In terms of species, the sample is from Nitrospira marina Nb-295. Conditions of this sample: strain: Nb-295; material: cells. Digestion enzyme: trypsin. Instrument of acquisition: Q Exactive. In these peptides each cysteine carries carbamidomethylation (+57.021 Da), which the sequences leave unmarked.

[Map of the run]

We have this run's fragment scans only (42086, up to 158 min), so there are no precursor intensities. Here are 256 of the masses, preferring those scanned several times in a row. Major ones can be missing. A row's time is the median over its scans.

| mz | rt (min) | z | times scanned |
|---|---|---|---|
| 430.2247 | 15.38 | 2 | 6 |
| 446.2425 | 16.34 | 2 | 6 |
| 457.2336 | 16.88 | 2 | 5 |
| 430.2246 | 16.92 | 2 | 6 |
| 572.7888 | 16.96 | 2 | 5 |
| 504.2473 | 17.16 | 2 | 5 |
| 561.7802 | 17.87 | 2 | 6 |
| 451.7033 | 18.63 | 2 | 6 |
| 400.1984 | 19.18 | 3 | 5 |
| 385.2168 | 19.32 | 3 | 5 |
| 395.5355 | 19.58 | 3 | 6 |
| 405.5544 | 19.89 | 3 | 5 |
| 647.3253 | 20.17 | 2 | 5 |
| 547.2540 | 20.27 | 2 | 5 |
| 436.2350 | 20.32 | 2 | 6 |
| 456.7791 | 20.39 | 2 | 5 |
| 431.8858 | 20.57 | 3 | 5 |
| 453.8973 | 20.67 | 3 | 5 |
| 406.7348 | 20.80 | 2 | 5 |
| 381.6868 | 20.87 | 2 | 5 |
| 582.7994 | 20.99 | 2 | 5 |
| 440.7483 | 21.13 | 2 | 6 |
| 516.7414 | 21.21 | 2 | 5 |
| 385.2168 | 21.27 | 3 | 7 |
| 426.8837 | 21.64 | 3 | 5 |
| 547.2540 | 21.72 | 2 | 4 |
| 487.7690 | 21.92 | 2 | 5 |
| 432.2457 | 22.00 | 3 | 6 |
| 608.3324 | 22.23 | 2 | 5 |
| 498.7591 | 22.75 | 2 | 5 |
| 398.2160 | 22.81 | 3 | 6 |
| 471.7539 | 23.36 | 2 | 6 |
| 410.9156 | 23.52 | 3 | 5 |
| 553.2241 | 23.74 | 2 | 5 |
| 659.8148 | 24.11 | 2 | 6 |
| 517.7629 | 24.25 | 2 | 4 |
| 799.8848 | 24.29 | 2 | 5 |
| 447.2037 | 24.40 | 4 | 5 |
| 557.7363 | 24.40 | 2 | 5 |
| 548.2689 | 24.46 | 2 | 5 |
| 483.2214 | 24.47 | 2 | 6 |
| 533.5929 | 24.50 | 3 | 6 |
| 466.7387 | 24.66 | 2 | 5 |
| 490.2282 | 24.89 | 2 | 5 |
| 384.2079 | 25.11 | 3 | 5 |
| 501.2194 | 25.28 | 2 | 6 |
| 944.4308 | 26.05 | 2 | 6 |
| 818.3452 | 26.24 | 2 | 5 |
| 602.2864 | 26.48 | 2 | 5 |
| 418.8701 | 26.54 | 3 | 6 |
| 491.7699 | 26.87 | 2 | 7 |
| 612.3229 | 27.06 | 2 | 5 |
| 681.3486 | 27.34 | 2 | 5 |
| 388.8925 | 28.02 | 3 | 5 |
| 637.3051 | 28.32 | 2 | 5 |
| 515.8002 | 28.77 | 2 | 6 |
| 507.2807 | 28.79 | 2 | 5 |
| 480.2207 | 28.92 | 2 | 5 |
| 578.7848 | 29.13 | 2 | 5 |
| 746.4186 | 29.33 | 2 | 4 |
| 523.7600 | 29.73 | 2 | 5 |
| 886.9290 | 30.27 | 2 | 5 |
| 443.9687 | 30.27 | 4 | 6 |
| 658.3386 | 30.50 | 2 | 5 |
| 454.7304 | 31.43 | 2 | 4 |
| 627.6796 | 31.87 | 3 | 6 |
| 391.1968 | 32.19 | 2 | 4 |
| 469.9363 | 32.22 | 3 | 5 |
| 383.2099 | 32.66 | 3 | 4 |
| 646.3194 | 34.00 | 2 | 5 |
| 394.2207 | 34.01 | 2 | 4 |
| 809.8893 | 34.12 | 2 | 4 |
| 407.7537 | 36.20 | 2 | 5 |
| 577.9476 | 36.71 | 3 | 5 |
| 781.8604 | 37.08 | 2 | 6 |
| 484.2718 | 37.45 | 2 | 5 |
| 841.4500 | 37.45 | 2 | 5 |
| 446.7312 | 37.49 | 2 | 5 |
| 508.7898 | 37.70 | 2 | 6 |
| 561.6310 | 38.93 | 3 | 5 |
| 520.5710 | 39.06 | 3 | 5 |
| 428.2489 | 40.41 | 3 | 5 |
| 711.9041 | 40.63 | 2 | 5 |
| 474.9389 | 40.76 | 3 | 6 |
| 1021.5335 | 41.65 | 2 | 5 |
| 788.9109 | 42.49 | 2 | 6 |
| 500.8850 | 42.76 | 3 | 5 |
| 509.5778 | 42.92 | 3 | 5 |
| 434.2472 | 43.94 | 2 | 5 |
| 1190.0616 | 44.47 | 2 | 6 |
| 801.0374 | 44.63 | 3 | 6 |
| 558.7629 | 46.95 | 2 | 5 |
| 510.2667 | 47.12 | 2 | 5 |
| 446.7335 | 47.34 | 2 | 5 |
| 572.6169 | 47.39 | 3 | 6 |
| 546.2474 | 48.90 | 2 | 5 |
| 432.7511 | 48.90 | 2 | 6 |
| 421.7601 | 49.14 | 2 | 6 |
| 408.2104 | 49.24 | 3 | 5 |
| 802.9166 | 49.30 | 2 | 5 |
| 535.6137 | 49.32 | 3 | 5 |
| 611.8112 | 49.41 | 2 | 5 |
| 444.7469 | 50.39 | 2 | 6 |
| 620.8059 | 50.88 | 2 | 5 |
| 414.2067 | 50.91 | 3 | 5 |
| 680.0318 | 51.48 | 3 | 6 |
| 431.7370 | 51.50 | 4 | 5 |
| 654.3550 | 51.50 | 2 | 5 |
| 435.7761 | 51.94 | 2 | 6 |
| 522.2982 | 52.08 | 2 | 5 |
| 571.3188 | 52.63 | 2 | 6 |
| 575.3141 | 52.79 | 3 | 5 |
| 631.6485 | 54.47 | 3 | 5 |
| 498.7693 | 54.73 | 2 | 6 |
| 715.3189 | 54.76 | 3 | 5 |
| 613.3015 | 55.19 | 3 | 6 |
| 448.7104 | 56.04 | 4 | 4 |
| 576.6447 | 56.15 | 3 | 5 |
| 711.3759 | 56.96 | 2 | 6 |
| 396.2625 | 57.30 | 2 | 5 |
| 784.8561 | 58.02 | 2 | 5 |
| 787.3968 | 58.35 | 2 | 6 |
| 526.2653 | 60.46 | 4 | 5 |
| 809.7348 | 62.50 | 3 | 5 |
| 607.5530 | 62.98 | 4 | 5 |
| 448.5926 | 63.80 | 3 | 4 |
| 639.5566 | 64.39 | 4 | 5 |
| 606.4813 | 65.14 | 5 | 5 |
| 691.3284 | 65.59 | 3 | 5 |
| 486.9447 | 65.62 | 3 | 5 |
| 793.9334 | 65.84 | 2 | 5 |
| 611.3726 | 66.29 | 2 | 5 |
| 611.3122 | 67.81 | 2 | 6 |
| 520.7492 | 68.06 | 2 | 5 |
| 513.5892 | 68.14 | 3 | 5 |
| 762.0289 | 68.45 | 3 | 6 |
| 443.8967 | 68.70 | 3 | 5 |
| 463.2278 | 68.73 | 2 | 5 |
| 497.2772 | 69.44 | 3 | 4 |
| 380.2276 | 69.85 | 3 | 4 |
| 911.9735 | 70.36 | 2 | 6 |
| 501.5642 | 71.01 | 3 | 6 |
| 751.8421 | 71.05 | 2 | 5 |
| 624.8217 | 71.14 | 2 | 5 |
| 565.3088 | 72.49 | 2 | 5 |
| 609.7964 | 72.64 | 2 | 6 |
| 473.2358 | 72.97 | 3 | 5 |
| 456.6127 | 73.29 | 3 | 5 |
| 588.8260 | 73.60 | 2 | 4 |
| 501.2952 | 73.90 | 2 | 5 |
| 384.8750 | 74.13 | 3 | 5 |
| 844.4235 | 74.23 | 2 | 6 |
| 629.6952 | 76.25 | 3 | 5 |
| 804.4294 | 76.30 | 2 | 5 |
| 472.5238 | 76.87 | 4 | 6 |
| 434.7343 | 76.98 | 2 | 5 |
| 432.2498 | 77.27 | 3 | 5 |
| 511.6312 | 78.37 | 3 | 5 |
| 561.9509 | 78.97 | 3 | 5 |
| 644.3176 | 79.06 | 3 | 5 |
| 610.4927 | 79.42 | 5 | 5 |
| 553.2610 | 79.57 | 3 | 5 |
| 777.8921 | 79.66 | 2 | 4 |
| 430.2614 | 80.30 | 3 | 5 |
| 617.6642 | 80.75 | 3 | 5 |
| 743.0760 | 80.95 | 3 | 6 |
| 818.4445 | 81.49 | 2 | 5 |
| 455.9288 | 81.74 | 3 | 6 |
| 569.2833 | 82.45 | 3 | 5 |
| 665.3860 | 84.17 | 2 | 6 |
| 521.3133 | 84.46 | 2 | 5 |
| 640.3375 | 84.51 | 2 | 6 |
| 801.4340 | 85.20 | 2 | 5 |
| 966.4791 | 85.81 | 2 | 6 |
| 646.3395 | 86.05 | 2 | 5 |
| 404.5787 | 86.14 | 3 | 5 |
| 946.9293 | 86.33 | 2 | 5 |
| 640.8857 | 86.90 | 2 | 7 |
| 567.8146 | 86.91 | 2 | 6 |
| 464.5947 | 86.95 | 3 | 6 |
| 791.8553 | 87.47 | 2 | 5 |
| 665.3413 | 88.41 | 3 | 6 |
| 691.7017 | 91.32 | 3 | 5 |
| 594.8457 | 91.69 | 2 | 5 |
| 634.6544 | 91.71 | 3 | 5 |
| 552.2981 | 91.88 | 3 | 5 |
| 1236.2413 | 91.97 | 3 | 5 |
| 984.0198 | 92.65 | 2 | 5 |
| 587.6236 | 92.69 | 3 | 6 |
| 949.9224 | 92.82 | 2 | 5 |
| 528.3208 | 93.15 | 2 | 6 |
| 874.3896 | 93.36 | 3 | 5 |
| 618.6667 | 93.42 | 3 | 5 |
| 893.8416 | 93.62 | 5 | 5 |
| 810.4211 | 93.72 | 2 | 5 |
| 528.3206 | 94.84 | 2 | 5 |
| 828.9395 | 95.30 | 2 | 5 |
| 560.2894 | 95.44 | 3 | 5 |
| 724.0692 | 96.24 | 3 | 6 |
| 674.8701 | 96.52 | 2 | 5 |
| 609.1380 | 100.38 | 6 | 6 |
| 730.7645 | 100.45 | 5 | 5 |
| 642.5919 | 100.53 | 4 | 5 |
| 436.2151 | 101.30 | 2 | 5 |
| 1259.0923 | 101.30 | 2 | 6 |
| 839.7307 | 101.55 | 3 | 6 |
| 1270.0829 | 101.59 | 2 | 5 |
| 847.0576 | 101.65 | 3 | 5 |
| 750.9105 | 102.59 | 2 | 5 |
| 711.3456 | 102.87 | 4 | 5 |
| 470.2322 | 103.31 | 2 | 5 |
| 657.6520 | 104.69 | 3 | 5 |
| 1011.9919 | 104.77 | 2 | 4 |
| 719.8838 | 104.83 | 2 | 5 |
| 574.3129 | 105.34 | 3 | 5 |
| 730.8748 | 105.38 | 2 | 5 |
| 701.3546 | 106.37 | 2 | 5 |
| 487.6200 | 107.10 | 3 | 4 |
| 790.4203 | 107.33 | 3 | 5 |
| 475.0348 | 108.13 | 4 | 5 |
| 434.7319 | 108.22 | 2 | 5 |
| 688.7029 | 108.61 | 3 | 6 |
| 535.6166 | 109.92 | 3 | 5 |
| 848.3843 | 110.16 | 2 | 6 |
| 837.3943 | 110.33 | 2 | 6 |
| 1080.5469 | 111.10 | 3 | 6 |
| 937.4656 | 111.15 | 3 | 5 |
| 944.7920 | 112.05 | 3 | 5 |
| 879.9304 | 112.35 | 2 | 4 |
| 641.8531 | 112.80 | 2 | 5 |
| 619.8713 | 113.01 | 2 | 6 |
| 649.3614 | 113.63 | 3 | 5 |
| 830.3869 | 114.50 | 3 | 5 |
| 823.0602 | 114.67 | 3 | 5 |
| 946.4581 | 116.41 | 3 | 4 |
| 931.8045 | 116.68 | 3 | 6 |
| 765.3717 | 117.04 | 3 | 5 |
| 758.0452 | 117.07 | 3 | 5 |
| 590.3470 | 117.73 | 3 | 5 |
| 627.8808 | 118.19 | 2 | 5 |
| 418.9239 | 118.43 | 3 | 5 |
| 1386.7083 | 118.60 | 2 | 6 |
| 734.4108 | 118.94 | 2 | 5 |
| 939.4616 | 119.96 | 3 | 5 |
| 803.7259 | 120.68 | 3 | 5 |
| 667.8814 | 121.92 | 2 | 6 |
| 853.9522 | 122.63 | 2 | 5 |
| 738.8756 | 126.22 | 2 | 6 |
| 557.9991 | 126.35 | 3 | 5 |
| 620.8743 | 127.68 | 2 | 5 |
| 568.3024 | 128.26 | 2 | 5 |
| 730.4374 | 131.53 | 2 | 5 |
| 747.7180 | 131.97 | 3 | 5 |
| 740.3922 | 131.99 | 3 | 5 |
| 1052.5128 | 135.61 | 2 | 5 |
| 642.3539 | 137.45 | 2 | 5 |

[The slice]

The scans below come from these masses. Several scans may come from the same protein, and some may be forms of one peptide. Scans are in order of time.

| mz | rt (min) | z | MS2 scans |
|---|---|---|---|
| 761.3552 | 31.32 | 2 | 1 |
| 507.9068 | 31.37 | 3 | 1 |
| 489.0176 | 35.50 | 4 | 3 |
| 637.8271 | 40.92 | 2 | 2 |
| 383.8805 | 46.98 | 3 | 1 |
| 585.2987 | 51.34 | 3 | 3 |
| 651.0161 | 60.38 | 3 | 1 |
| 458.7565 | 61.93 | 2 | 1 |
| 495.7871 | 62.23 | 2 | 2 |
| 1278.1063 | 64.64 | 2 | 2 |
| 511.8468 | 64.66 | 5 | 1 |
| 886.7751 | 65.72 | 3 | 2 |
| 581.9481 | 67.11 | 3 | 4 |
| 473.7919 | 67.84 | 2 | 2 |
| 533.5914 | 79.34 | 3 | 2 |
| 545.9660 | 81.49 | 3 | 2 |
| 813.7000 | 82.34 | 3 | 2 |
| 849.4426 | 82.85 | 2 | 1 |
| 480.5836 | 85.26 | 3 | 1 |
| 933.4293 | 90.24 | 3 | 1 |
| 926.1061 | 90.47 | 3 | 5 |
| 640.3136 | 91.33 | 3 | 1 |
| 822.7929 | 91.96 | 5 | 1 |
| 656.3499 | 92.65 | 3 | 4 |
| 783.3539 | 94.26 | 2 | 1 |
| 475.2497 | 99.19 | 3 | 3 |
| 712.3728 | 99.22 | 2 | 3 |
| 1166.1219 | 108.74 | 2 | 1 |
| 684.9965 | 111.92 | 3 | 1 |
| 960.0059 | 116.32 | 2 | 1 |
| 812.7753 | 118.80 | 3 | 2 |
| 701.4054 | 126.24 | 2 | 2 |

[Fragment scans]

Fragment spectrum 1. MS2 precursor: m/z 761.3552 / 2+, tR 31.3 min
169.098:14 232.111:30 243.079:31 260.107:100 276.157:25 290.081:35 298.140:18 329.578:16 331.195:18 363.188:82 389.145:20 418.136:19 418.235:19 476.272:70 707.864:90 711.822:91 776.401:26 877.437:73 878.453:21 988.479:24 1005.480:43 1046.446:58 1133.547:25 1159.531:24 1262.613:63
ID: VCEQQTHYLSEK [firm, 99%]
Protein: Thiol peroxidase, Tpx-type (NSPZN2_10100, A0ABM8QBQ5, Nitrospira defluvii)
Fragment matches:
276.157 y2+
363.188 y3+
476.272 y4+
776.401 y6+
877.437 y7+
1005.480 y8+
1133.547 y9+
1262.613 y10+
711.822 y11++
260.107 b2+
389.145 b3+
1046.446 b8+
1159.531 b9+
988.479 y8-NH3+
232.111 a2+
290.081 internal-CE

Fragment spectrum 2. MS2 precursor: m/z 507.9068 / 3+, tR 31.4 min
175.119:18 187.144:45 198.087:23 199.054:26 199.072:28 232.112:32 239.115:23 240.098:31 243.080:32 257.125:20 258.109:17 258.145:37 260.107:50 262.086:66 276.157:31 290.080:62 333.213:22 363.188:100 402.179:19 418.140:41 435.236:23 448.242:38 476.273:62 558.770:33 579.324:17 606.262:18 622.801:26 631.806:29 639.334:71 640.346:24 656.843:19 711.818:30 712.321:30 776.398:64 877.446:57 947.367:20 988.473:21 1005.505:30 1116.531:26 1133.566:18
Same neutral mass as scan 1, in a different charge state and at about the same time. Shared peaks include that scan's b2+, y2+, y3+, y4+, y6+, y7+, y9+ and y11++.
ID: VCEQQTHYLSEK [firm, 99%]
Protein: Thiol peroxidase, Tpx-type (NSPZN2_10100, A0ABM8QBQ5, Nitrospira defluvii)
Fragment matches:
276.157 y2+
363.188 y3+
476.273 y4+
639.334 y5+
776.398 y6+
877.446 y7+
1005.505 y8+
1133.566 y9+
631.806 y10++
711.818 y11++
260.107 b2+
258.145 y2-H2O+
988.473 y8-NH3+
1116.531 y9-NH3+
558.770 y9-NH3++
622.801 y10-H2O++
232.112 a2+
239.115 internal-TH
240.098 internal-EQ-H2O
257.125 internal-QQ
258.109 internal-EQ
262.086 internal-CE-CO
290.080 internal-CE
402.179 internal-THY
418.140 internal-CEQ
712.321 y11++ M+1

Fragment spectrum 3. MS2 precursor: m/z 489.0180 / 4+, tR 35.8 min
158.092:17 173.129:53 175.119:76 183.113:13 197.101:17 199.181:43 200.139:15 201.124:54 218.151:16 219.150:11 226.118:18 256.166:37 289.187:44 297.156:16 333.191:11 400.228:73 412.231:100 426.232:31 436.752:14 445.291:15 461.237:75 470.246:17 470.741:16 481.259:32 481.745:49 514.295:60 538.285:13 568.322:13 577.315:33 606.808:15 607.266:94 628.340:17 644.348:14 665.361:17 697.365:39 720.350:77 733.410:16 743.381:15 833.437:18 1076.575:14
ID: RTPGVGEHQLHINPQAAK [tentative, 50%]; alternatively RTPGVGEHQIHINPQAAK [tentative, 50%]
Protein: Putative Nitrite oxidoreductase, alpha subunit (NITMOv2_4534, A0A0K2GIY8, Nitrospira moscoviensis)
Fragment matches (best match):
218.151 y2+
289.187 y3+
514.295 y5+
628.340 y6+
412.231 b4+
568.322 b6+
697.365 b7+
481.745 b9++
538.285 b10++
200.139 y2-H2O+
201.124 y2-NH3+
297.156 internal-PQA

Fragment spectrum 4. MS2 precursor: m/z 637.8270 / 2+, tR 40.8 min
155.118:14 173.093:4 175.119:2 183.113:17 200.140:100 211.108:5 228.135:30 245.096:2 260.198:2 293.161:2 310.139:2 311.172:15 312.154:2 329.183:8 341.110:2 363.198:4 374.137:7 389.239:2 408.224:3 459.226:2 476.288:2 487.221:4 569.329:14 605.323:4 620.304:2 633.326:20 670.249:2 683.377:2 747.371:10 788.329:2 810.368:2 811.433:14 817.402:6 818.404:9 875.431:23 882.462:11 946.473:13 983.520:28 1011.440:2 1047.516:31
ID: NITAGANPM(+15.99)EIK [firm, 99%]
Protein: Chaperonin GroEL (groEL, A0A0K2G9S5, Nitrospira moscoviensis)
Fragment matches:
260.198 y2+
389.239 y3+
633.326 y5+
747.371 y6+
818.404 y7+
875.431 y8+
946.473 y9+
1047.516 y10+
228.135 b2+
329.183 b3+
569.329 y5-CH4SO+
683.377 y6-CH4SO+
811.433 y8-CH4SO+
983.520 y10-CH4SO+
211.108 b2-NH3+
311.172 b3-H2O+
312.154 b3-NH3+
200.140 a2+
173.093 internal-TA
245.096 internal-PM(+15.99)
374.137 internal-PM(+15.99)E
487.221 internal-PM(+15.99)EI

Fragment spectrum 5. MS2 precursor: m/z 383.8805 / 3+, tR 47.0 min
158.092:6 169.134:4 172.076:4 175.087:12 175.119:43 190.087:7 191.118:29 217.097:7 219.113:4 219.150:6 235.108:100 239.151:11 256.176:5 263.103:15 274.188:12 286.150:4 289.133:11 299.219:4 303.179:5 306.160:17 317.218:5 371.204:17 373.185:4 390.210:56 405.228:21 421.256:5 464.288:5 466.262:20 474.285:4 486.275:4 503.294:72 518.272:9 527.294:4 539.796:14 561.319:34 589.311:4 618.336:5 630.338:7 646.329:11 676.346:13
ID: AFVRN(+0.98)GVVMR [firm, 99%]
Protein: Putative Nitrite oxidoreductase, alpha subunit (NITMOv2_4534, A0A0K2GIY8, Nitrospira moscoviensis)
Fragment matches:
175.119 y1+
306.160 y2+
405.228 y3+
561.319 y5+
676.346 y6+
466.262 y8++
539.796 y9++
219.113 b2+
474.285 b4+
589.311 b5+
646.329 b6+
158.092 y1-NH3+
289.133 y2-NH3+
286.150 b5-H2O++
191.118 a2+
618.336 a6+
371.204 internal-VRN(+0.98)
518.272 internal-FVRN(+0.98)

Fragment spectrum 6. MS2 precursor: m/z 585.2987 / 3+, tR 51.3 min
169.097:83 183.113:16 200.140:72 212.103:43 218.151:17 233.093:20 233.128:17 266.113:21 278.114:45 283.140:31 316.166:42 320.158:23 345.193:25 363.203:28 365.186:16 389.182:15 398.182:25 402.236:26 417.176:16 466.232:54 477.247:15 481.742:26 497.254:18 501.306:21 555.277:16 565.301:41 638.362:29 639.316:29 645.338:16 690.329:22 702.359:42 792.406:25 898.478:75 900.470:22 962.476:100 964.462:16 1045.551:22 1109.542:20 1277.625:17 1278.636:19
ID: AKYNPAYPYHVTMAK [good, 90%]
Protein: Putative Nitrite oxidoreductase, alpha subunit (NITMOv2_4534, A0A0K2GIY8, Nitrospira moscoviensis)
Fragment matches:
218.151 y2+
1109.542 y9+
555.277 y9++
1277.625 y11+
639.316 y11++
200.140 b2+
363.203 b3+
477.247 b4+
645.338 b6+
183.113 b2-NH3+
345.193 b3-H2O+
283.140 internal-NPA
398.182 internal-PYH
497.254 internal-PYHV
1278.636 y11+ M+1

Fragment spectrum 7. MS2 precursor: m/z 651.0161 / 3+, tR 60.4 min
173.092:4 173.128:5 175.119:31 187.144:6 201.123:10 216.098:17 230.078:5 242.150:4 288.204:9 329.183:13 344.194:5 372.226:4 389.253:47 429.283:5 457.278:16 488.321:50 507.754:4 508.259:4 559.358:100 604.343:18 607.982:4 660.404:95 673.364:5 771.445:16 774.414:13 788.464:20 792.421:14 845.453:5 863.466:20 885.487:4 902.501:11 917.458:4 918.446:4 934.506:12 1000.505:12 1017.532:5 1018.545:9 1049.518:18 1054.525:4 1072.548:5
ID: K(+14.02)SQVFSTAADNQTAVTIR [fair, 70%]
Protein: Chaperone protein DnaK (dnaK, D8PE01, Nitrospira defluvii), if the peptide is right
Fragment matches:
175.119 y1+
288.204 y2+
389.253 y3+
488.321 y4+
559.358 y5+
660.404 y6+
788.464 y7+
902.501 y8+
1017.532 y9+
457.278 b4+
604.343 b5+
792.421 b7+
863.466 b8+
934.506 b9+
1049.518 b10+
372.226 y3-NH3+
771.445 y7-NH3+
885.487 y8-NH3+
1000.505 y9-NH3+
673.364 b6-H2O+
774.414 b7-H2O+
845.453 b8-H2O+
429.283 a4+
173.092 internal-TA
173.128 internal-VT-CO
201.123 internal-VT
216.098 internal-SQ
230.078 internal-DN

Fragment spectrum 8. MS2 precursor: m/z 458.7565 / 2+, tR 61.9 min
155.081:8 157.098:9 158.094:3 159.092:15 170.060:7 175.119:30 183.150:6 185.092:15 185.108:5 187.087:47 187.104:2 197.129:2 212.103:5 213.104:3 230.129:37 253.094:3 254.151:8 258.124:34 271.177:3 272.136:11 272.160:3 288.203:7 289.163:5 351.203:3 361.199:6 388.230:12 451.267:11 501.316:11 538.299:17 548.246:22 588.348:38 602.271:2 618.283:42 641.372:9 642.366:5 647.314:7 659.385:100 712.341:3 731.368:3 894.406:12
ID: AWASIVNR [firm, 98%]
Protein: P-type copper-exporting ATPase (actP, A0A0K2GE73, Nitrospira moscoviensis)
Fragment matches:
175.119 y1+
289.163 y2+
388.230 y3+
501.316 y4+
588.348 y5+
659.385 y6+
258.124 b2+
158.094 y1-NH3+
272.136 y2-NH3+
641.372 y6-H2O+
230.129 a2+
254.151 internal-ASI-H2O
272.160 internal-ASI
159.092 W immonium

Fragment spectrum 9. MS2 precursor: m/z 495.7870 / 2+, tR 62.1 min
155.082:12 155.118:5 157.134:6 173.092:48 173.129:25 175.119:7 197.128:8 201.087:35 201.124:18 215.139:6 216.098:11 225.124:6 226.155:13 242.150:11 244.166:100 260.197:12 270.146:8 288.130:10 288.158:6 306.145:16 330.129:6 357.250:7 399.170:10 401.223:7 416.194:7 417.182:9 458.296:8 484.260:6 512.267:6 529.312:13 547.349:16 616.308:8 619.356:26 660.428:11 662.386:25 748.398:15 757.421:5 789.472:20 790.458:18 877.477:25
ID: AEEISSIIK picked at isotope +1 [firm, 98%]
Protein: ATP synthase subunit alpha (atpA, A0ABM8QMB7, Nitrospira defluvii)
Fragment matches:
260.197 y2+
547.349 y5+
660.428 y6+
789.472 y7+
201.087 b2+
330.129 b3+
173.092 a2+

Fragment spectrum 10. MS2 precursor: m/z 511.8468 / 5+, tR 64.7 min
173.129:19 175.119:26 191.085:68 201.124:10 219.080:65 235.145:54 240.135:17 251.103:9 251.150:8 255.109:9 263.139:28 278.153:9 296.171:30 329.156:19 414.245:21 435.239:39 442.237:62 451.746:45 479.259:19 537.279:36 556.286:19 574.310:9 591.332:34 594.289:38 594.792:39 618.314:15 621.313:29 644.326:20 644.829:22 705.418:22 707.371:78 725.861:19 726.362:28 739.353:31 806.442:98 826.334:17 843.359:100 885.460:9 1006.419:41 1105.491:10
ID: DRGINDGDYVYVDGNPVDRPYR [firm, 99%]
Protein: Putative Nitrite oxidoreductase, alpha subunit (NITMOv2_4534, A0A0K2GIY8, Nitrospira moscoviensis)
Fragment matches:
175.119 y1+
435.239 y3+
591.332 y4+
296.171 y4++
451.746 y7++
537.279 y9++
594.792 y10++
644.326 y11++
725.861 y12++
329.156 b3+
442.237 b4+
556.286 b5+
843.359 b8+
1006.419 b9+
1105.491 b10+
574.310 y4-NH3+
885.460 y7-NH3+
255.109 b2-NH3+
826.334 b8-NH3+
414.245 a4+
235.145 internal-YV-CO
263.139 internal-YV
644.829 y11++ M+1
726.362 y12++ M+1

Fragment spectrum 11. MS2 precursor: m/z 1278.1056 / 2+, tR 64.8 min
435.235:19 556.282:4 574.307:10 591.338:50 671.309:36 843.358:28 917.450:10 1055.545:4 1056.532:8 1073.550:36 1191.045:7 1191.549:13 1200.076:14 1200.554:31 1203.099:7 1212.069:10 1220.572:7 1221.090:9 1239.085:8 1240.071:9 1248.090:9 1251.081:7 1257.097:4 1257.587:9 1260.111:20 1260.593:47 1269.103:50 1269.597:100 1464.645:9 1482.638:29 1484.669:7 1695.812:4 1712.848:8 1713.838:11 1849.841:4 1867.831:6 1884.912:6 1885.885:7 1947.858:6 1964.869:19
Same neutral mass as scan 10, at another charge and at about the same time. The peaks in common include that scan's b5+, b8+, y3+ and y4+.
ID: DRGINDGDYVYVDGNPVDRPYR [good, 90%]
Protein: Putative Nitrite oxidoreductase, alpha subunit (NITMOv2_4534, A0A0K2GIY8, Nitrospira moscoviensis)
Fragment matches:
435.235 y3+
591.338 y4+
1073.550 y9+
1712.848 y14+
1884.912 y16+
1220.572 y21++
556.282 b5+
671.309 b6+
843.358 b8+
1482.638 b13+
1849.841 b17+
1964.869 b18+
1191.045 b21++
574.307 y4-NH3+
1055.545 y9-H2O+
1056.532 y9-NH3+
1695.812 y14-NH3+
1212.069 y21-NH3++
1464.645 b13-H2O+
1947.858 b18-NH3+
1269.103 p-H2O++
1269.597 p-NH3++
1191.549 b21++ M+1
1713.838 y14+ M+1

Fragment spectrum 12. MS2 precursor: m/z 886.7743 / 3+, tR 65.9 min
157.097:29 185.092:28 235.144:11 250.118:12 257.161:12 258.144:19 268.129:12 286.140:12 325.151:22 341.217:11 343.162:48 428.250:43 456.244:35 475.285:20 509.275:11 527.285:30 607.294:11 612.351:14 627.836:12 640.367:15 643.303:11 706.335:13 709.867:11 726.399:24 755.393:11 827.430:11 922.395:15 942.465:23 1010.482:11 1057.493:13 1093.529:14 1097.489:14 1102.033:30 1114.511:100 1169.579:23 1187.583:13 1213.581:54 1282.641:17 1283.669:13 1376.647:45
ID: SPTGIAVDKDGNIYVADTDNHSIQK [good, 90%]
Protein: Putative NHL repeat protein (NIDE1420, B3U4K9, Nitrospira defluvii)
Fragment matches:
475.285 y4+
612.351 y5+
726.399 y6+
942.465 y8+
1057.493 y9+
1102.033 y20++
185.092 b2+
286.140 b3+
343.162 b4+
456.244 b5+
527.285 b6+
257.161 y2-H2O+
1093.529 y20-NH3++
268.129 b3-H2O+
325.151 b4-H2O+
509.275 b6-H2O+
157.097 a2+
258.144 a3+
428.250 a5+
341.217 internal-GIAV

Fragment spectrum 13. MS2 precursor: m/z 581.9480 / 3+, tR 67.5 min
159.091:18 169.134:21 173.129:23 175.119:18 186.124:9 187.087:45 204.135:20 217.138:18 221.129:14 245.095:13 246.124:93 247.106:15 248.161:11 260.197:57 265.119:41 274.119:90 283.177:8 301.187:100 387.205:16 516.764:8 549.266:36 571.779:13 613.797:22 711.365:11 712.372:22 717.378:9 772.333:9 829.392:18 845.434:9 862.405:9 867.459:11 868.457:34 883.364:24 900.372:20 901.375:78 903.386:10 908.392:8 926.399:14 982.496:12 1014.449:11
ID: SWLMPM(+15.99)HQTDSLPGK [firm, 98%]
Protein: a variant or close relative of Putative Nitrite oxidoreductase, alpha subunit (NITMOv2_4534, A0A0K2GIY8, Nitrospira moscoviensis)
Fragment matches:
204.135 y2+
301.187 y3+
717.378 y7+
845.434 y8+
982.496 y9+
613.797 y11++
274.119 b2+
387.205 b3+
186.124 y2-H2O+
283.177 y3-H2O+
246.124 a2+
159.091 W immonium

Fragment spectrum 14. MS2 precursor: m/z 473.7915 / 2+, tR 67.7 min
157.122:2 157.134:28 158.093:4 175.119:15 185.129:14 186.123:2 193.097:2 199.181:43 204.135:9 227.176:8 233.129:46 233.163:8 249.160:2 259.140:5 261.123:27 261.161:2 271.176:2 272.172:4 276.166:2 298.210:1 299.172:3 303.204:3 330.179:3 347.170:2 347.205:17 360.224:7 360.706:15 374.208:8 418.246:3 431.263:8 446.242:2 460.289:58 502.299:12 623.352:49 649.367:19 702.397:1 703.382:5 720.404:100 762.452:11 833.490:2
ID: IIPYLATR [good, 90%]; alternatively ILPYLATR [speculative, 10%]
Protein: Radical SAM core domain-containing protein (NITMOv2_1729, A0A0K2GBA0, Nitrospira moscoviensis)
Fragment matches (best match):
175.119 y1+
276.166 y2+
347.205 y3+
460.289 y4+
623.352 y5+
720.404 y6+
360.706 y6++
833.490 y7+
227.176 b2+
158.093 y1-NH3+
259.140 y2-NH3+
330.179 y3-NH3+
702.397 y6-H2O+
703.382 y6-NH3+
199.181 a2+
157.134 internal-LA-CO
185.129 internal-LA
233.129 internal-PY-CO
261.123 internal-PY
374.208 internal-IPY

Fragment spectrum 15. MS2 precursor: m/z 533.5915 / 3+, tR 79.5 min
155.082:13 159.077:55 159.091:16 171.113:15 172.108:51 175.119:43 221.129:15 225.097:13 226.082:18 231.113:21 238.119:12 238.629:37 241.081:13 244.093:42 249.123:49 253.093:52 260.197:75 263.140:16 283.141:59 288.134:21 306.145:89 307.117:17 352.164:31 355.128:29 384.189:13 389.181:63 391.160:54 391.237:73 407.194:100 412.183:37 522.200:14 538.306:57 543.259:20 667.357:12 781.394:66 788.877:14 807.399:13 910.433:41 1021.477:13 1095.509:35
ID: TGFTPGQENEFMIK [firm, 99%]
Protein: Putative Nitrite oxidoreductase, alpha subunit (NITMOv2_4534, A0A0K2GIY8, Nitrospira moscoviensis)
Fragment matches:
260.197 y2+
391.237 y3+
538.306 y4+
781.394 y6+
910.433 y7+
1095.509 y9+
159.077 b2+
306.145 b3+
407.194 b4+
288.134 b3-H2O+
389.181 b4-H2O+
543.259 b6-H2O+
155.082 internal-PG
221.129 internal-FT-CO
226.082 internal-EN-H2O
231.113 internal-FT-H2O
244.093 internal-EN
249.123 internal-FT
283.141 internal-PGQ
384.189 internal-TPGQ
391.160 internal-NEF
412.183 internal-PGQE
522.200 internal-NEFM

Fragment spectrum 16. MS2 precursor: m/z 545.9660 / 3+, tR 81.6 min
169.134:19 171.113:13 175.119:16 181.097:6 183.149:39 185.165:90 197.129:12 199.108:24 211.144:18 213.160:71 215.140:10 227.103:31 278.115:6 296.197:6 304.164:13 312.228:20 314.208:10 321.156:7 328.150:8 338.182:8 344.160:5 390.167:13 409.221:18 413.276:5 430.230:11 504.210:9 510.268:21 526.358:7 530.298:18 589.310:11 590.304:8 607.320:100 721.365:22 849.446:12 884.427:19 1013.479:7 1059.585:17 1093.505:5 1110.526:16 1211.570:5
ID: IVVITPEYNPTAYR [firm, 99%]
Protein: a variant or close relative of Putative Nitrite oxidoreductase, alpha subunit (NITMOv2_4534, A0A0K2GIY8, Nitrospira moscoviensis)
Fragment matches:
175.119 y1+
338.182 y2+
409.221 y3+
510.268 y4+
607.320 y5+
304.164 y5++
721.365 y6+
884.427 y7+
1013.479 y8+
1110.526 y9+
1211.570 y10+
213.160 b2+
312.228 b3+
526.358 b5+
321.156 y2-NH3+
589.310 y5-H2O+
1093.505 y9-NH3+
185.165 a2+
171.113 internal-TP-CO
181.097 internal-TP-H2O
197.129 internal-IT-H2O
199.108 internal-TP
215.140 internal-IT
227.103 internal-PE
278.115 internal-YN
296.197 internal-VIT-H2O
314.208 internal-VIT
328.150 internal-TPE
390.167 internal-PEY
413.276 internal-VVIT
504.210 internal-PEYN

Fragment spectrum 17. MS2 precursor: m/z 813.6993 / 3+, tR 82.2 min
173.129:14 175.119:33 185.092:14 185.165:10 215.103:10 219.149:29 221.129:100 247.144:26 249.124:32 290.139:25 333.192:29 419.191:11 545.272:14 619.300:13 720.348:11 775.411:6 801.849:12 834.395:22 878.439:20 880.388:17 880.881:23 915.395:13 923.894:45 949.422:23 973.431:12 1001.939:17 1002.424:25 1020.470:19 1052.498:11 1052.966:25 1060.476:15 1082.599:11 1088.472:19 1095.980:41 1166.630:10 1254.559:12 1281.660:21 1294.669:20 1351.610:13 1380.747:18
ID: TFSTGVNGTPMPSFADSTTVDER + a sodium ion in place of a proton (+21.982 Da) (site open) [tentative, 40%]
Protein: Putative Nitrite oxidoreductase, cytochrome c containing membrane subunit (NITMOv2_3640, A0A0K2GHE3, Nitrospira moscoviensis), if the peptide is right
Fragment matches:
175.119 y1+
419.191 y3+
619.300 y5+
720.348 y6+
923.894 y17++
973.431 y18++
1001.939 y19++
1095.980 y21++
249.124 b2+
915.395 y17-NH3++
221.129 a2+

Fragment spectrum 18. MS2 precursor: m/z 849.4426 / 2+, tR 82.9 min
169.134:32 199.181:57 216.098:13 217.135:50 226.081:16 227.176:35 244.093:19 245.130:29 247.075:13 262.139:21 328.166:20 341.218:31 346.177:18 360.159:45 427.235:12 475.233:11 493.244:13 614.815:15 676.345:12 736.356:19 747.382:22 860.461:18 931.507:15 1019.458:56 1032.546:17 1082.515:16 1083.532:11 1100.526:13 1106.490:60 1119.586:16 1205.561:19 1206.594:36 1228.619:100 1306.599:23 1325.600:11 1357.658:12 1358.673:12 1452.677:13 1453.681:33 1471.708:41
ID: no peptide assigned

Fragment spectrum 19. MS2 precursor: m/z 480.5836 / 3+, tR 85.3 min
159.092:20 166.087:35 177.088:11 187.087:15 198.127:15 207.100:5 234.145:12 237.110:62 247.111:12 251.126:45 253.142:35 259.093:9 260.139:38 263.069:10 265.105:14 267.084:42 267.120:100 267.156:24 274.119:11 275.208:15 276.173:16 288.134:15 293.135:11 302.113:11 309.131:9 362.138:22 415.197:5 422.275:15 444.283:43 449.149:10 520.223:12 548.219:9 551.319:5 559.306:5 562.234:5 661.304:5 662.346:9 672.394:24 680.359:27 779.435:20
ID: VM(+15.99)DWLVEEFKK [firm, 99%]
Protein: Chaperone protein DnaK (dnaK, D8PE01, Nitrospira defluvii)
Fragment matches:
275.208 y2+
422.275 y3+
551.319 y4+
680.359 y5+
779.435 y6+
247.111 b2+
362.138 b3+
548.219 b4+
661.304 b5+
267.156 y4-H2O++
662.346 y5-H2O+
520.223 a4+
415.197 internal-DWL
449.149 internal-M(+15.99)DW
562.234 internal-M(+15.99)DWL
159.092 W immonium

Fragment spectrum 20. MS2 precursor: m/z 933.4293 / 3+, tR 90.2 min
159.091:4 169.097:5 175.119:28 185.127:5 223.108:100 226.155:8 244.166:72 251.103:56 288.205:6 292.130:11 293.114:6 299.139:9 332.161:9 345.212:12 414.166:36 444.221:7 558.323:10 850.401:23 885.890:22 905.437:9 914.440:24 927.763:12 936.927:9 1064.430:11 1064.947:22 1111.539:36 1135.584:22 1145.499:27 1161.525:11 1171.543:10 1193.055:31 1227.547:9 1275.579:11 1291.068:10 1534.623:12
ID: SYYYGEEVGYWNHGDTALIVNTPK + a sodium ion in place of a proton (+21.982 Da) (site open) [tentative, 40%]
Protein: Putative Nitrite oxidoreductase, alpha subunit (NITMOv2_4534, A0A0K2GIY8, Nitrospira moscoviensis), if the peptide is right
Fragment matches:
244.166 y2+
345.212 y3+
558.323 y5+
1111.539 y20++
1193.055 y21++
251.103 b2+
414.166 b3+
1064.430 b18++
1227.547 b21++
226.155 y2-H2O+
1161.525 b20-H2O++
223.108 a2+
927.763 p-NH3+++
185.127 internal-AL
159.091 W immonium

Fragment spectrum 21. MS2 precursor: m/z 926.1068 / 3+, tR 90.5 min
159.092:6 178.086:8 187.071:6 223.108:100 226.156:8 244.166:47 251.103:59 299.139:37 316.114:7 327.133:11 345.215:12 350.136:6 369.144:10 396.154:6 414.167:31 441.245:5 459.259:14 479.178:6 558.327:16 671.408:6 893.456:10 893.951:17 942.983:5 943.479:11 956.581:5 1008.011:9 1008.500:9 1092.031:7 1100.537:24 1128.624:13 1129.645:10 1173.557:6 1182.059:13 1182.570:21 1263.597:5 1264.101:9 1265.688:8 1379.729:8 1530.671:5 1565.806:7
ID: SYYYGEEVGYWNHGDTALIVNTPK [firm, 99%]
Protein: Putative Nitrite oxidoreductase, alpha subunit (NITMOv2_4534, A0A0K2GIY8, Nitrospira moscoviensis)
Fragment matches:
244.166 y2+
345.215 y3+
459.259 y4+
558.327 y5+
671.408 y6+
956.581 y9+
1128.624 y11+
1265.688 y12+
1379.729 y13+
1565.806 y14+
893.456 y16++
942.983 y17++
1100.537 y20++
1182.059 y21++
1263.597 y22++
251.103 b2+
414.167 b3+
226.156 y2-H2O+
441.245 y4-H2O+
1092.031 y20-NH3++
1173.557 y21-NH3++
396.154 b3-H2O+
223.108 a2+
187.071 internal-GE
299.139 internal-YY-CO
316.114 internal-GEE
327.133 internal-YY
350.136 internal-YGE
479.178 internal-YGEE
159.092 W immonium
893.951 y16++ M+1
943.479 y17++ M+1
1182.570 y21++ M+1
1264.101 y22++ M+1

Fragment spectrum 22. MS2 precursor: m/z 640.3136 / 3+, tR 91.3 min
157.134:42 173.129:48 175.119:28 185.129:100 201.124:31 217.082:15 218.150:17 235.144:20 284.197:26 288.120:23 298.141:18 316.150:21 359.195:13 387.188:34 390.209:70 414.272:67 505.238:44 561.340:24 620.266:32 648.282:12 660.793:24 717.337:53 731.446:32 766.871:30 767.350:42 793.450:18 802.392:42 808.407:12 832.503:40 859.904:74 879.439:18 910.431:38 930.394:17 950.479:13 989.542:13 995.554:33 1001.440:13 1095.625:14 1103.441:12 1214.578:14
ID: VTEAVVTVPAYFDDSQR, carrying a sodium ion in place of a proton (+21.982 Da) at an undetermined site [good, 90%]
Protein: Chaperone protein DnaK (dnaK, D8PE01, Nitrospira defluvii)
Fragment matches:
175.119 y1+
390.209 y3+
505.238 y4+
620.266 y5+
930.394 y7+
1001.440 y8+
859.904 y15++
910.431 y16++
201.124 b2+
989.542 b10+
173.129 a2+

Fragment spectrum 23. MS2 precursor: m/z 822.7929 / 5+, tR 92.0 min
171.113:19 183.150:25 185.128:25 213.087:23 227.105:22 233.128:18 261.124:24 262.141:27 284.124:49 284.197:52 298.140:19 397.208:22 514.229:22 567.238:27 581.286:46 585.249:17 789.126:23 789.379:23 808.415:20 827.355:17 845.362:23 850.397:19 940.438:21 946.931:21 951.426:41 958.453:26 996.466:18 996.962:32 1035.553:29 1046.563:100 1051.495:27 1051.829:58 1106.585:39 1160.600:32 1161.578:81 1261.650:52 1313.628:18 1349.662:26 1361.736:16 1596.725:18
ID: GPECTPYLPNAIFSNNPFIRPDDYGIPITAQHHDDK [tentative, 60%]
Protein: a variant or close relative of Putative Nitrite oxidoreductase, alpha subunit (NITMOv2_4534, A0A0K2GIY8, Nitrospira moscoviensis), if the peptide is right
Fragment matches:
262.141 y2+
514.229 y4+
850.397 y7+
951.426 y8+
1161.578 y10+
581.286 y10++
284.124 b3+
1313.628 b12+

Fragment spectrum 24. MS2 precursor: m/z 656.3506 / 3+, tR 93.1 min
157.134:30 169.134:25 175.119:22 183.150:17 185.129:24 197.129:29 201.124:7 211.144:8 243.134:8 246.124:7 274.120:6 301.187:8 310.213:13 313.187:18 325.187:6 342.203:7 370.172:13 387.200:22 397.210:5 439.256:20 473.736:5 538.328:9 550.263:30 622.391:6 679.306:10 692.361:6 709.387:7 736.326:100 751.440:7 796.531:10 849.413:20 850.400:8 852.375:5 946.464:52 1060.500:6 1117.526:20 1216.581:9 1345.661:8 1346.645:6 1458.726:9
ID: ALQPVIEVGNPLGEYPDR [firm, 99%]
Protein: a variant or close relative of Putative Nitrite oxidoreductase, alpha subunit (NITMOv2_4534, A0A0K2GIY8, Nitrospira moscoviensis)
Fragment matches:
175.119 y1+
387.200 y3+
550.263 y4+
679.306 y5+
736.326 y6+
849.413 y7+
946.464 y8+
473.736 y8++
1060.500 y9+
1117.526 y10+
1458.726 y13+
185.129 b2+
313.187 b3+
622.391 b6+
751.440 b7+
370.172 y3-NH3+
157.134 a2+
169.134 internal-PV-CO
183.150 internal-PL-CO
197.129 internal-PV
211.144 internal-PL
243.134 internal-IE
310.213 internal-PVI
325.187 internal-QPV
342.203 internal-VIE
397.210 internal-PLGE
439.256 internal-PVIE
538.328 internal-PVIEV

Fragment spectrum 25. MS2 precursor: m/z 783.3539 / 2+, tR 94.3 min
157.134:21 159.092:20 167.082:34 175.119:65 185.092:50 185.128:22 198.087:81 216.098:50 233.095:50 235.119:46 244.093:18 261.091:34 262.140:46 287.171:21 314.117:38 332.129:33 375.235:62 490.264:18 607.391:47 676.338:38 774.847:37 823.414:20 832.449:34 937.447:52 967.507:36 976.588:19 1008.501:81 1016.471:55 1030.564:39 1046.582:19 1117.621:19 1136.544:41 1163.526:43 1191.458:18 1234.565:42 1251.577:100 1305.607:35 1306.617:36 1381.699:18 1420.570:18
ID: EMAAFAQFGSELDK, carrying a sodium ion in place of a proton (+21.982 Da) at an undetermined site [tentative, 40%]
Protein: ATP synthase subunit alpha (atpA, A0ABM8QMB7, Nitrospira defluvii), if the peptide is right
Fragment matches:
262.140 y2+
1016.471 y9+
1163.526 y10+
1234.565 y11+
1305.607 y12+
261.091 b2+
332.129 b3+
1191.458 b11+
314.117 b3-H2O+
233.095 a2+
774.847 p-NH3++
1306.617 y12+ M+1

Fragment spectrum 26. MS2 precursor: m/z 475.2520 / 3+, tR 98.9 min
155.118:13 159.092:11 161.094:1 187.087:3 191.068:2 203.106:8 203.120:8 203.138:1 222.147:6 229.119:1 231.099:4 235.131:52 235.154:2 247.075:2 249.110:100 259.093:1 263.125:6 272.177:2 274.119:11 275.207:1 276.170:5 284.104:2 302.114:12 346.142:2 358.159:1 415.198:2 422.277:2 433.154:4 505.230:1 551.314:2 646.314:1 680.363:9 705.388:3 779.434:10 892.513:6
Relative to scan 19, the neutral mass is about 15.99 Da lighter. Shared peaks include that scan's y2+, y3+, y4+, y5+ and y6+. Moved by the same mass: that scan's b3+ to 346.142.
ID: VMDWLVEEFKK [firm, 99%]
Protein: Chaperone protein DnaK (dnaK, D8PE01, Nitrospira defluvii)
Fragment matches:
275.207 y2+
422.277 y3+
551.314 y4+
680.363 y5+
779.434 y6+
892.513 y7+
346.142 b3+
203.120 a2+
159.092 W immonium

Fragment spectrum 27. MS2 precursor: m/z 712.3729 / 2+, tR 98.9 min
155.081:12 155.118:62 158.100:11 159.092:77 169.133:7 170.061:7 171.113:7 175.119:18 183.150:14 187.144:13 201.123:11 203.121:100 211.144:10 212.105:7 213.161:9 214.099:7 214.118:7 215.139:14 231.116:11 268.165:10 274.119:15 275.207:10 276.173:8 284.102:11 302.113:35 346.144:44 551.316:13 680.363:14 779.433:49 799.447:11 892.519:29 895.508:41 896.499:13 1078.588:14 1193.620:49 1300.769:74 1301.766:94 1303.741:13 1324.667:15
Same neutral mass as scan 26, at another charge and at about the same time. Recurring here: that scan's b3+, y2+, y4+, y5+, y6+ and y7+.
ID: VMDWLVEEFKK [firm, 99%]
Protein: Chaperone protein DnaK (dnaK, D8PE01, Nitrospira defluvii)
Fragment matches:
275.207 y2+
551.316 y4+
680.363 y5+
779.433 y6+
892.519 y7+
1078.588 y8+
1193.620 y9+
1324.667 y10+
231.116 b2+
346.144 b3+
203.121 a2+
213.161 internal-LV
274.119 internal-DW-CO
276.173 internal-FK
302.113 internal-DW
159.092 W immonium

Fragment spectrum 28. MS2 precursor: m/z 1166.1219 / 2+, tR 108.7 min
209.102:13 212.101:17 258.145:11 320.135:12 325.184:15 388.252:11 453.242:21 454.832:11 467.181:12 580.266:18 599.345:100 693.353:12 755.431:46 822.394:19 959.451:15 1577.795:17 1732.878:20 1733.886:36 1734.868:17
ID: no peptide assigned

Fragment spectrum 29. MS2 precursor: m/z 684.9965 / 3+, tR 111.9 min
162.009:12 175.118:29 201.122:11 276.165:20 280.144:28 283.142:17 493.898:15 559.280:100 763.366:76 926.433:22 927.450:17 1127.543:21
ID: AGIWNHVMAFYGFPGETR [good, 90%]
Protein: Radical SAM core domain-containing protein (NITMOv2_1729, A0A0K2GBA0, Nitrospira moscoviensis)
Fragment matches:
175.118 y1+
276.165 y2+
559.280 y5+
280.144 y5++
763.366 y7+
926.433 y8+
1127.543 b10+

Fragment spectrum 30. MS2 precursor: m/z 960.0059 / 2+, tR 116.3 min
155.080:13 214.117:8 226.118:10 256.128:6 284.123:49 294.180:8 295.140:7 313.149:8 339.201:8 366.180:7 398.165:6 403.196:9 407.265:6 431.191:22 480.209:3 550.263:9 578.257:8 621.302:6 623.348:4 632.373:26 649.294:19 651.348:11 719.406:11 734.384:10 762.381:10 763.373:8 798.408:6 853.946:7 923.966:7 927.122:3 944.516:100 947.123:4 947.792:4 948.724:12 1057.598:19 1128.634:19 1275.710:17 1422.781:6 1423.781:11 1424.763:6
ID: VN(+0.98)PGQFFALPQSPQLFK [tentative, 50%]; alternatively VNPGQ(+0.98)FFALPQSPQLFK [tentative, 40%]
Protein: Aspartate--tRNA(Asp/Asn) ligase (aspS, A0A0K2GA72, Nitrospira moscoviensis)
Fragment matches (best match):
294.180 y2+
407.265 y3+
632.373 y5+
719.406 y6+
944.516 y8+
1057.598 y9+
1128.634 y10+
1275.710 y11+
1422.781 y12+
480.209 b5-NH3+
155.080 internal-PG
226.118 internal-PQ
295.140 internal-FF
313.149 internal-PQS
339.201 internal-LPQ
366.180 internal-FFA
398.165 internal-N(+0.98)PGQ
651.348 internal-PQSPQL

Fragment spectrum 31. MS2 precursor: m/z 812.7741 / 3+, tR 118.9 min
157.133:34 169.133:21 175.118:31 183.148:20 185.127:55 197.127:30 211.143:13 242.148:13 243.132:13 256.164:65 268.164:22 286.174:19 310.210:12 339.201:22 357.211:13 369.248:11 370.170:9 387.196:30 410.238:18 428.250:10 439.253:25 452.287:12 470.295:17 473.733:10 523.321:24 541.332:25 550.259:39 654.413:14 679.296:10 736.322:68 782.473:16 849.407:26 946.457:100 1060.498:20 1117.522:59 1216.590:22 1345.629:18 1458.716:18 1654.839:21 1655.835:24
ID: ALALTALQPVVE(+14.02)VGNPLGEYPDR [tentative, 60%]
Protein: Putative Nitrite oxidoreductase, alpha subunit (NITMOv2_4534, A0A0K2GIY8, Nitrospira moscoviensis), if the peptide is right
Fragment matches:
175.118 y1+
387.196 y3+
550.259 y4+
679.296 y5+
736.322 y6+
849.407 y7+
946.457 y8+
473.733 y8++
1060.498 y9+
1117.522 y10+
1216.590 y11+
1458.716 y13+
1654.839 y15+
185.127 b2+
256.164 b3+
369.248 b4+
470.295 b5+
541.332 b6+
654.413 b7+
782.473 b8+
370.170 y3-NH3+
452.287 b5-H2O+
523.321 b6-H2O+
157.133 a2+
169.133 internal-PV-CO
183.148 internal-PL-CO
197.127 internal-PV
211.143 internal-PL
242.148 internal-LQ
243.132 internal-VE(+14.02)
268.164 internal-PLG
286.174 internal-ALT
339.201 internal-LQP
357.211 internal-ALTA
410.238 internal-ALQP
439.253 internal-PVVE(+14.02)
1655.835 y15+ M+1

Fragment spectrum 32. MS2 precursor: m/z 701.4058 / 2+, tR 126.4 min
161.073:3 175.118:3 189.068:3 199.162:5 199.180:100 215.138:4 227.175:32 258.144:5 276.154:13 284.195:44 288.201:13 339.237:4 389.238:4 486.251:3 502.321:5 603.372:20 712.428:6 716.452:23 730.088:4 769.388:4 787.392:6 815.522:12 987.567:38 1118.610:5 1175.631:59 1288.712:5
ID: no confident match

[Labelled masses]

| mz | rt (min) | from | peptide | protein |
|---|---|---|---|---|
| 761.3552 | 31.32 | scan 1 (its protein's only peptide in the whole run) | VCEQQTHYLSEK | Thiol peroxidase, Tpx-type (A0ABM8QBQ5) (rests on one peptide) |
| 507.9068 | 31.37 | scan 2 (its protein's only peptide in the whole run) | VCEQQTHYLSEK | Thiol peroxidase, Tpx-type (A0ABM8QBQ5) (rests on one peptide) |
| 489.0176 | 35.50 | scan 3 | RTPGVGEHQLHINPQAAK (I or L uncertain) | Putative Nitrite oxidoreductase, alpha subunit (A0A0K2GIY8) |
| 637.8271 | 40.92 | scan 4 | NITAGANPM(+15.99)EIK | groEL |
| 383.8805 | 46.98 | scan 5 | AFVRN(+0.98)GVVMR | Putative Nitrite oxidoreductase, alpha subunit (A0A0K2GIY8) |
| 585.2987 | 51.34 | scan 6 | AKYNPAYPYHVTMAK | Putative Nitrite oxidoreductase, alpha subunit (A0A0K2GIY8) |
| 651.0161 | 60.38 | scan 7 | K(+14.02)SQVFSTAADNQTAVTIR (uncertain) | dnaK, if the peptide is right |
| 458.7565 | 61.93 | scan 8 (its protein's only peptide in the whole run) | AWASIVNR | actP (rests on one peptide) |
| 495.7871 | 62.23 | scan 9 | AEEISSIIK picked at isotope +1 | atpA |
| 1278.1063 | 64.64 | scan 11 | DRGINDGDYVYVDGNPVDRPYR | Putative Nitrite oxidoreductase, alpha subunit (A0A0K2GIY8) |
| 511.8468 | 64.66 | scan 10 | DRGINDGDYVYVDGNPVDRPYR | Putative Nitrite oxidoreductase, alpha subunit (A0A0K2GIY8) |
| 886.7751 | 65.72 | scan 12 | SPTGIAVDKDGNIYVADTDNHSIQK | Putative NHL repeat protein (B3U4K9) |
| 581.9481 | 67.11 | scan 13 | SWLMPM(+15.99)HQTDSLPGK | a variant or close relative of Putative Nitrite oxidoreductase, alpha subunit (A0A0K2GIY8) |
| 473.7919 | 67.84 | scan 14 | IIPYLATR | Radical SAM core domain-containing protein (A0A0K2GBA0) |
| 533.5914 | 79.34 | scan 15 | TGFTPGQENEFMIK | Putative Nitrite oxidoreductase, alpha subunit (A0A0K2GIY8) |
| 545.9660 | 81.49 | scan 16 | IVVITPEYNPTAYR | a variant or close relative of Putative Nitrite oxidoreductase, alpha subunit (A0A0K2GIY8) |
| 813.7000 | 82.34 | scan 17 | TFSTGVNGTPMPSFADSTTVDER, carrying a sodium ion in place of a proton (+21.982 Da) at an undetermined site (only a guess) | Putative Nitrite oxidoreductase, cytochrome c containing membrane subunit (A0A0K2GHE3), if the peptide is right |
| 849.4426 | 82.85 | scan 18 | unassigned | - |
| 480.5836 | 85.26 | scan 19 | VM(+15.99)DWLVEEFKK | dnaK |
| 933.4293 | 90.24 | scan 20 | SYYYGEEVGYWNHGDTALIVNTPK and a sodium ion in place of a proton (+21.982 Da), position not fixed by the fragments (only a guess) | Putative Nitrite oxidoreductase, alpha subunit (A0A0K2GIY8), if the peptide is right |
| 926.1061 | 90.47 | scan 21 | SYYYGEEVGYWNHGDTALIVNTPK | Putative Nitrite oxidoreductase, alpha subunit (A0A0K2GIY8) |
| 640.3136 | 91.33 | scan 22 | VTEAVVTVPAYFDDSQR, carrying a sodium ion in place of a proton (+21.982 Da) at an undetermined site | dnaK |
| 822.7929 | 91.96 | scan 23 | GPECTPYLPNAIFSNNPFIRPDDYGIPITAQHHDDK (uncertain) | a variant or close relative of Putative Nitrite oxidoreductase, alpha subunit (A0A0K2GIY8), if the peptide is right |
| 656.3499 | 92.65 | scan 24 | ALQPVIEVGNPLGEYPDR | a variant or close relative of Putative Nitrite oxidoreductase, alpha subunit (A0A0K2GIY8) |
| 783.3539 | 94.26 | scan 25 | EMAAFAQFGSELDK + a sodium ion in place of a proton (+21.982 Da) (site open) (only a guess) | atpA, if the peptide is right |
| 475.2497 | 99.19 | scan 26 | VMDWLVEEFKK | dnaK |
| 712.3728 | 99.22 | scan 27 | VMDWLVEEFKK | dnaK |
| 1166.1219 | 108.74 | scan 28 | unassigned | - |
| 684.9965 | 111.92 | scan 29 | AGIWNHVMAFYGFPGETR | Radical SAM core domain-containing protein (A0A0K2GBA0) |
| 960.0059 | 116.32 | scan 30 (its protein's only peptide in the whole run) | VN(+0.98)PGQFFALPQSPQLFK (site uncertain) | aspS (rests on one peptide) |
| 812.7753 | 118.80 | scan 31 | ALALTALQPVVE(+14.02)VGNPLGEYPDR (uncertain) | Putative Nitrite oxidoreductase, alpha subunit (A0A0K2GIY8), if the peptide is right |
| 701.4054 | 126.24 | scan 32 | unassigned | - |

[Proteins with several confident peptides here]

- Scans 3, 5, 6, 10, 11, 13, 15, 16, 21 and 24: 9 peptides of Putative Nitrite oxidoreductase, alpha subunit (NITMOv2_4534, A0A0K2GIY8, Nitrospira moscoviensis) or of its close relatives. Scans 20, 23 and 31 may belong here too.
- Scans 14 and 29: 2 peptides of Radical SAM core domain-containing protein (NITMOv2_1729, A0A0K2GBA0, Nitrospira moscoviensis). These scans cover residues 343-350 and 483-500 of its 650 residues.
- Scans 19, 22, 26 and 27: 2 peptides of Chaperone protein DnaK (dnaK, D8PE01, Nitrospira defluvii). These scans cover residues 135-151 and 231-241 of its 643 residues. Scan 7 may belong here too.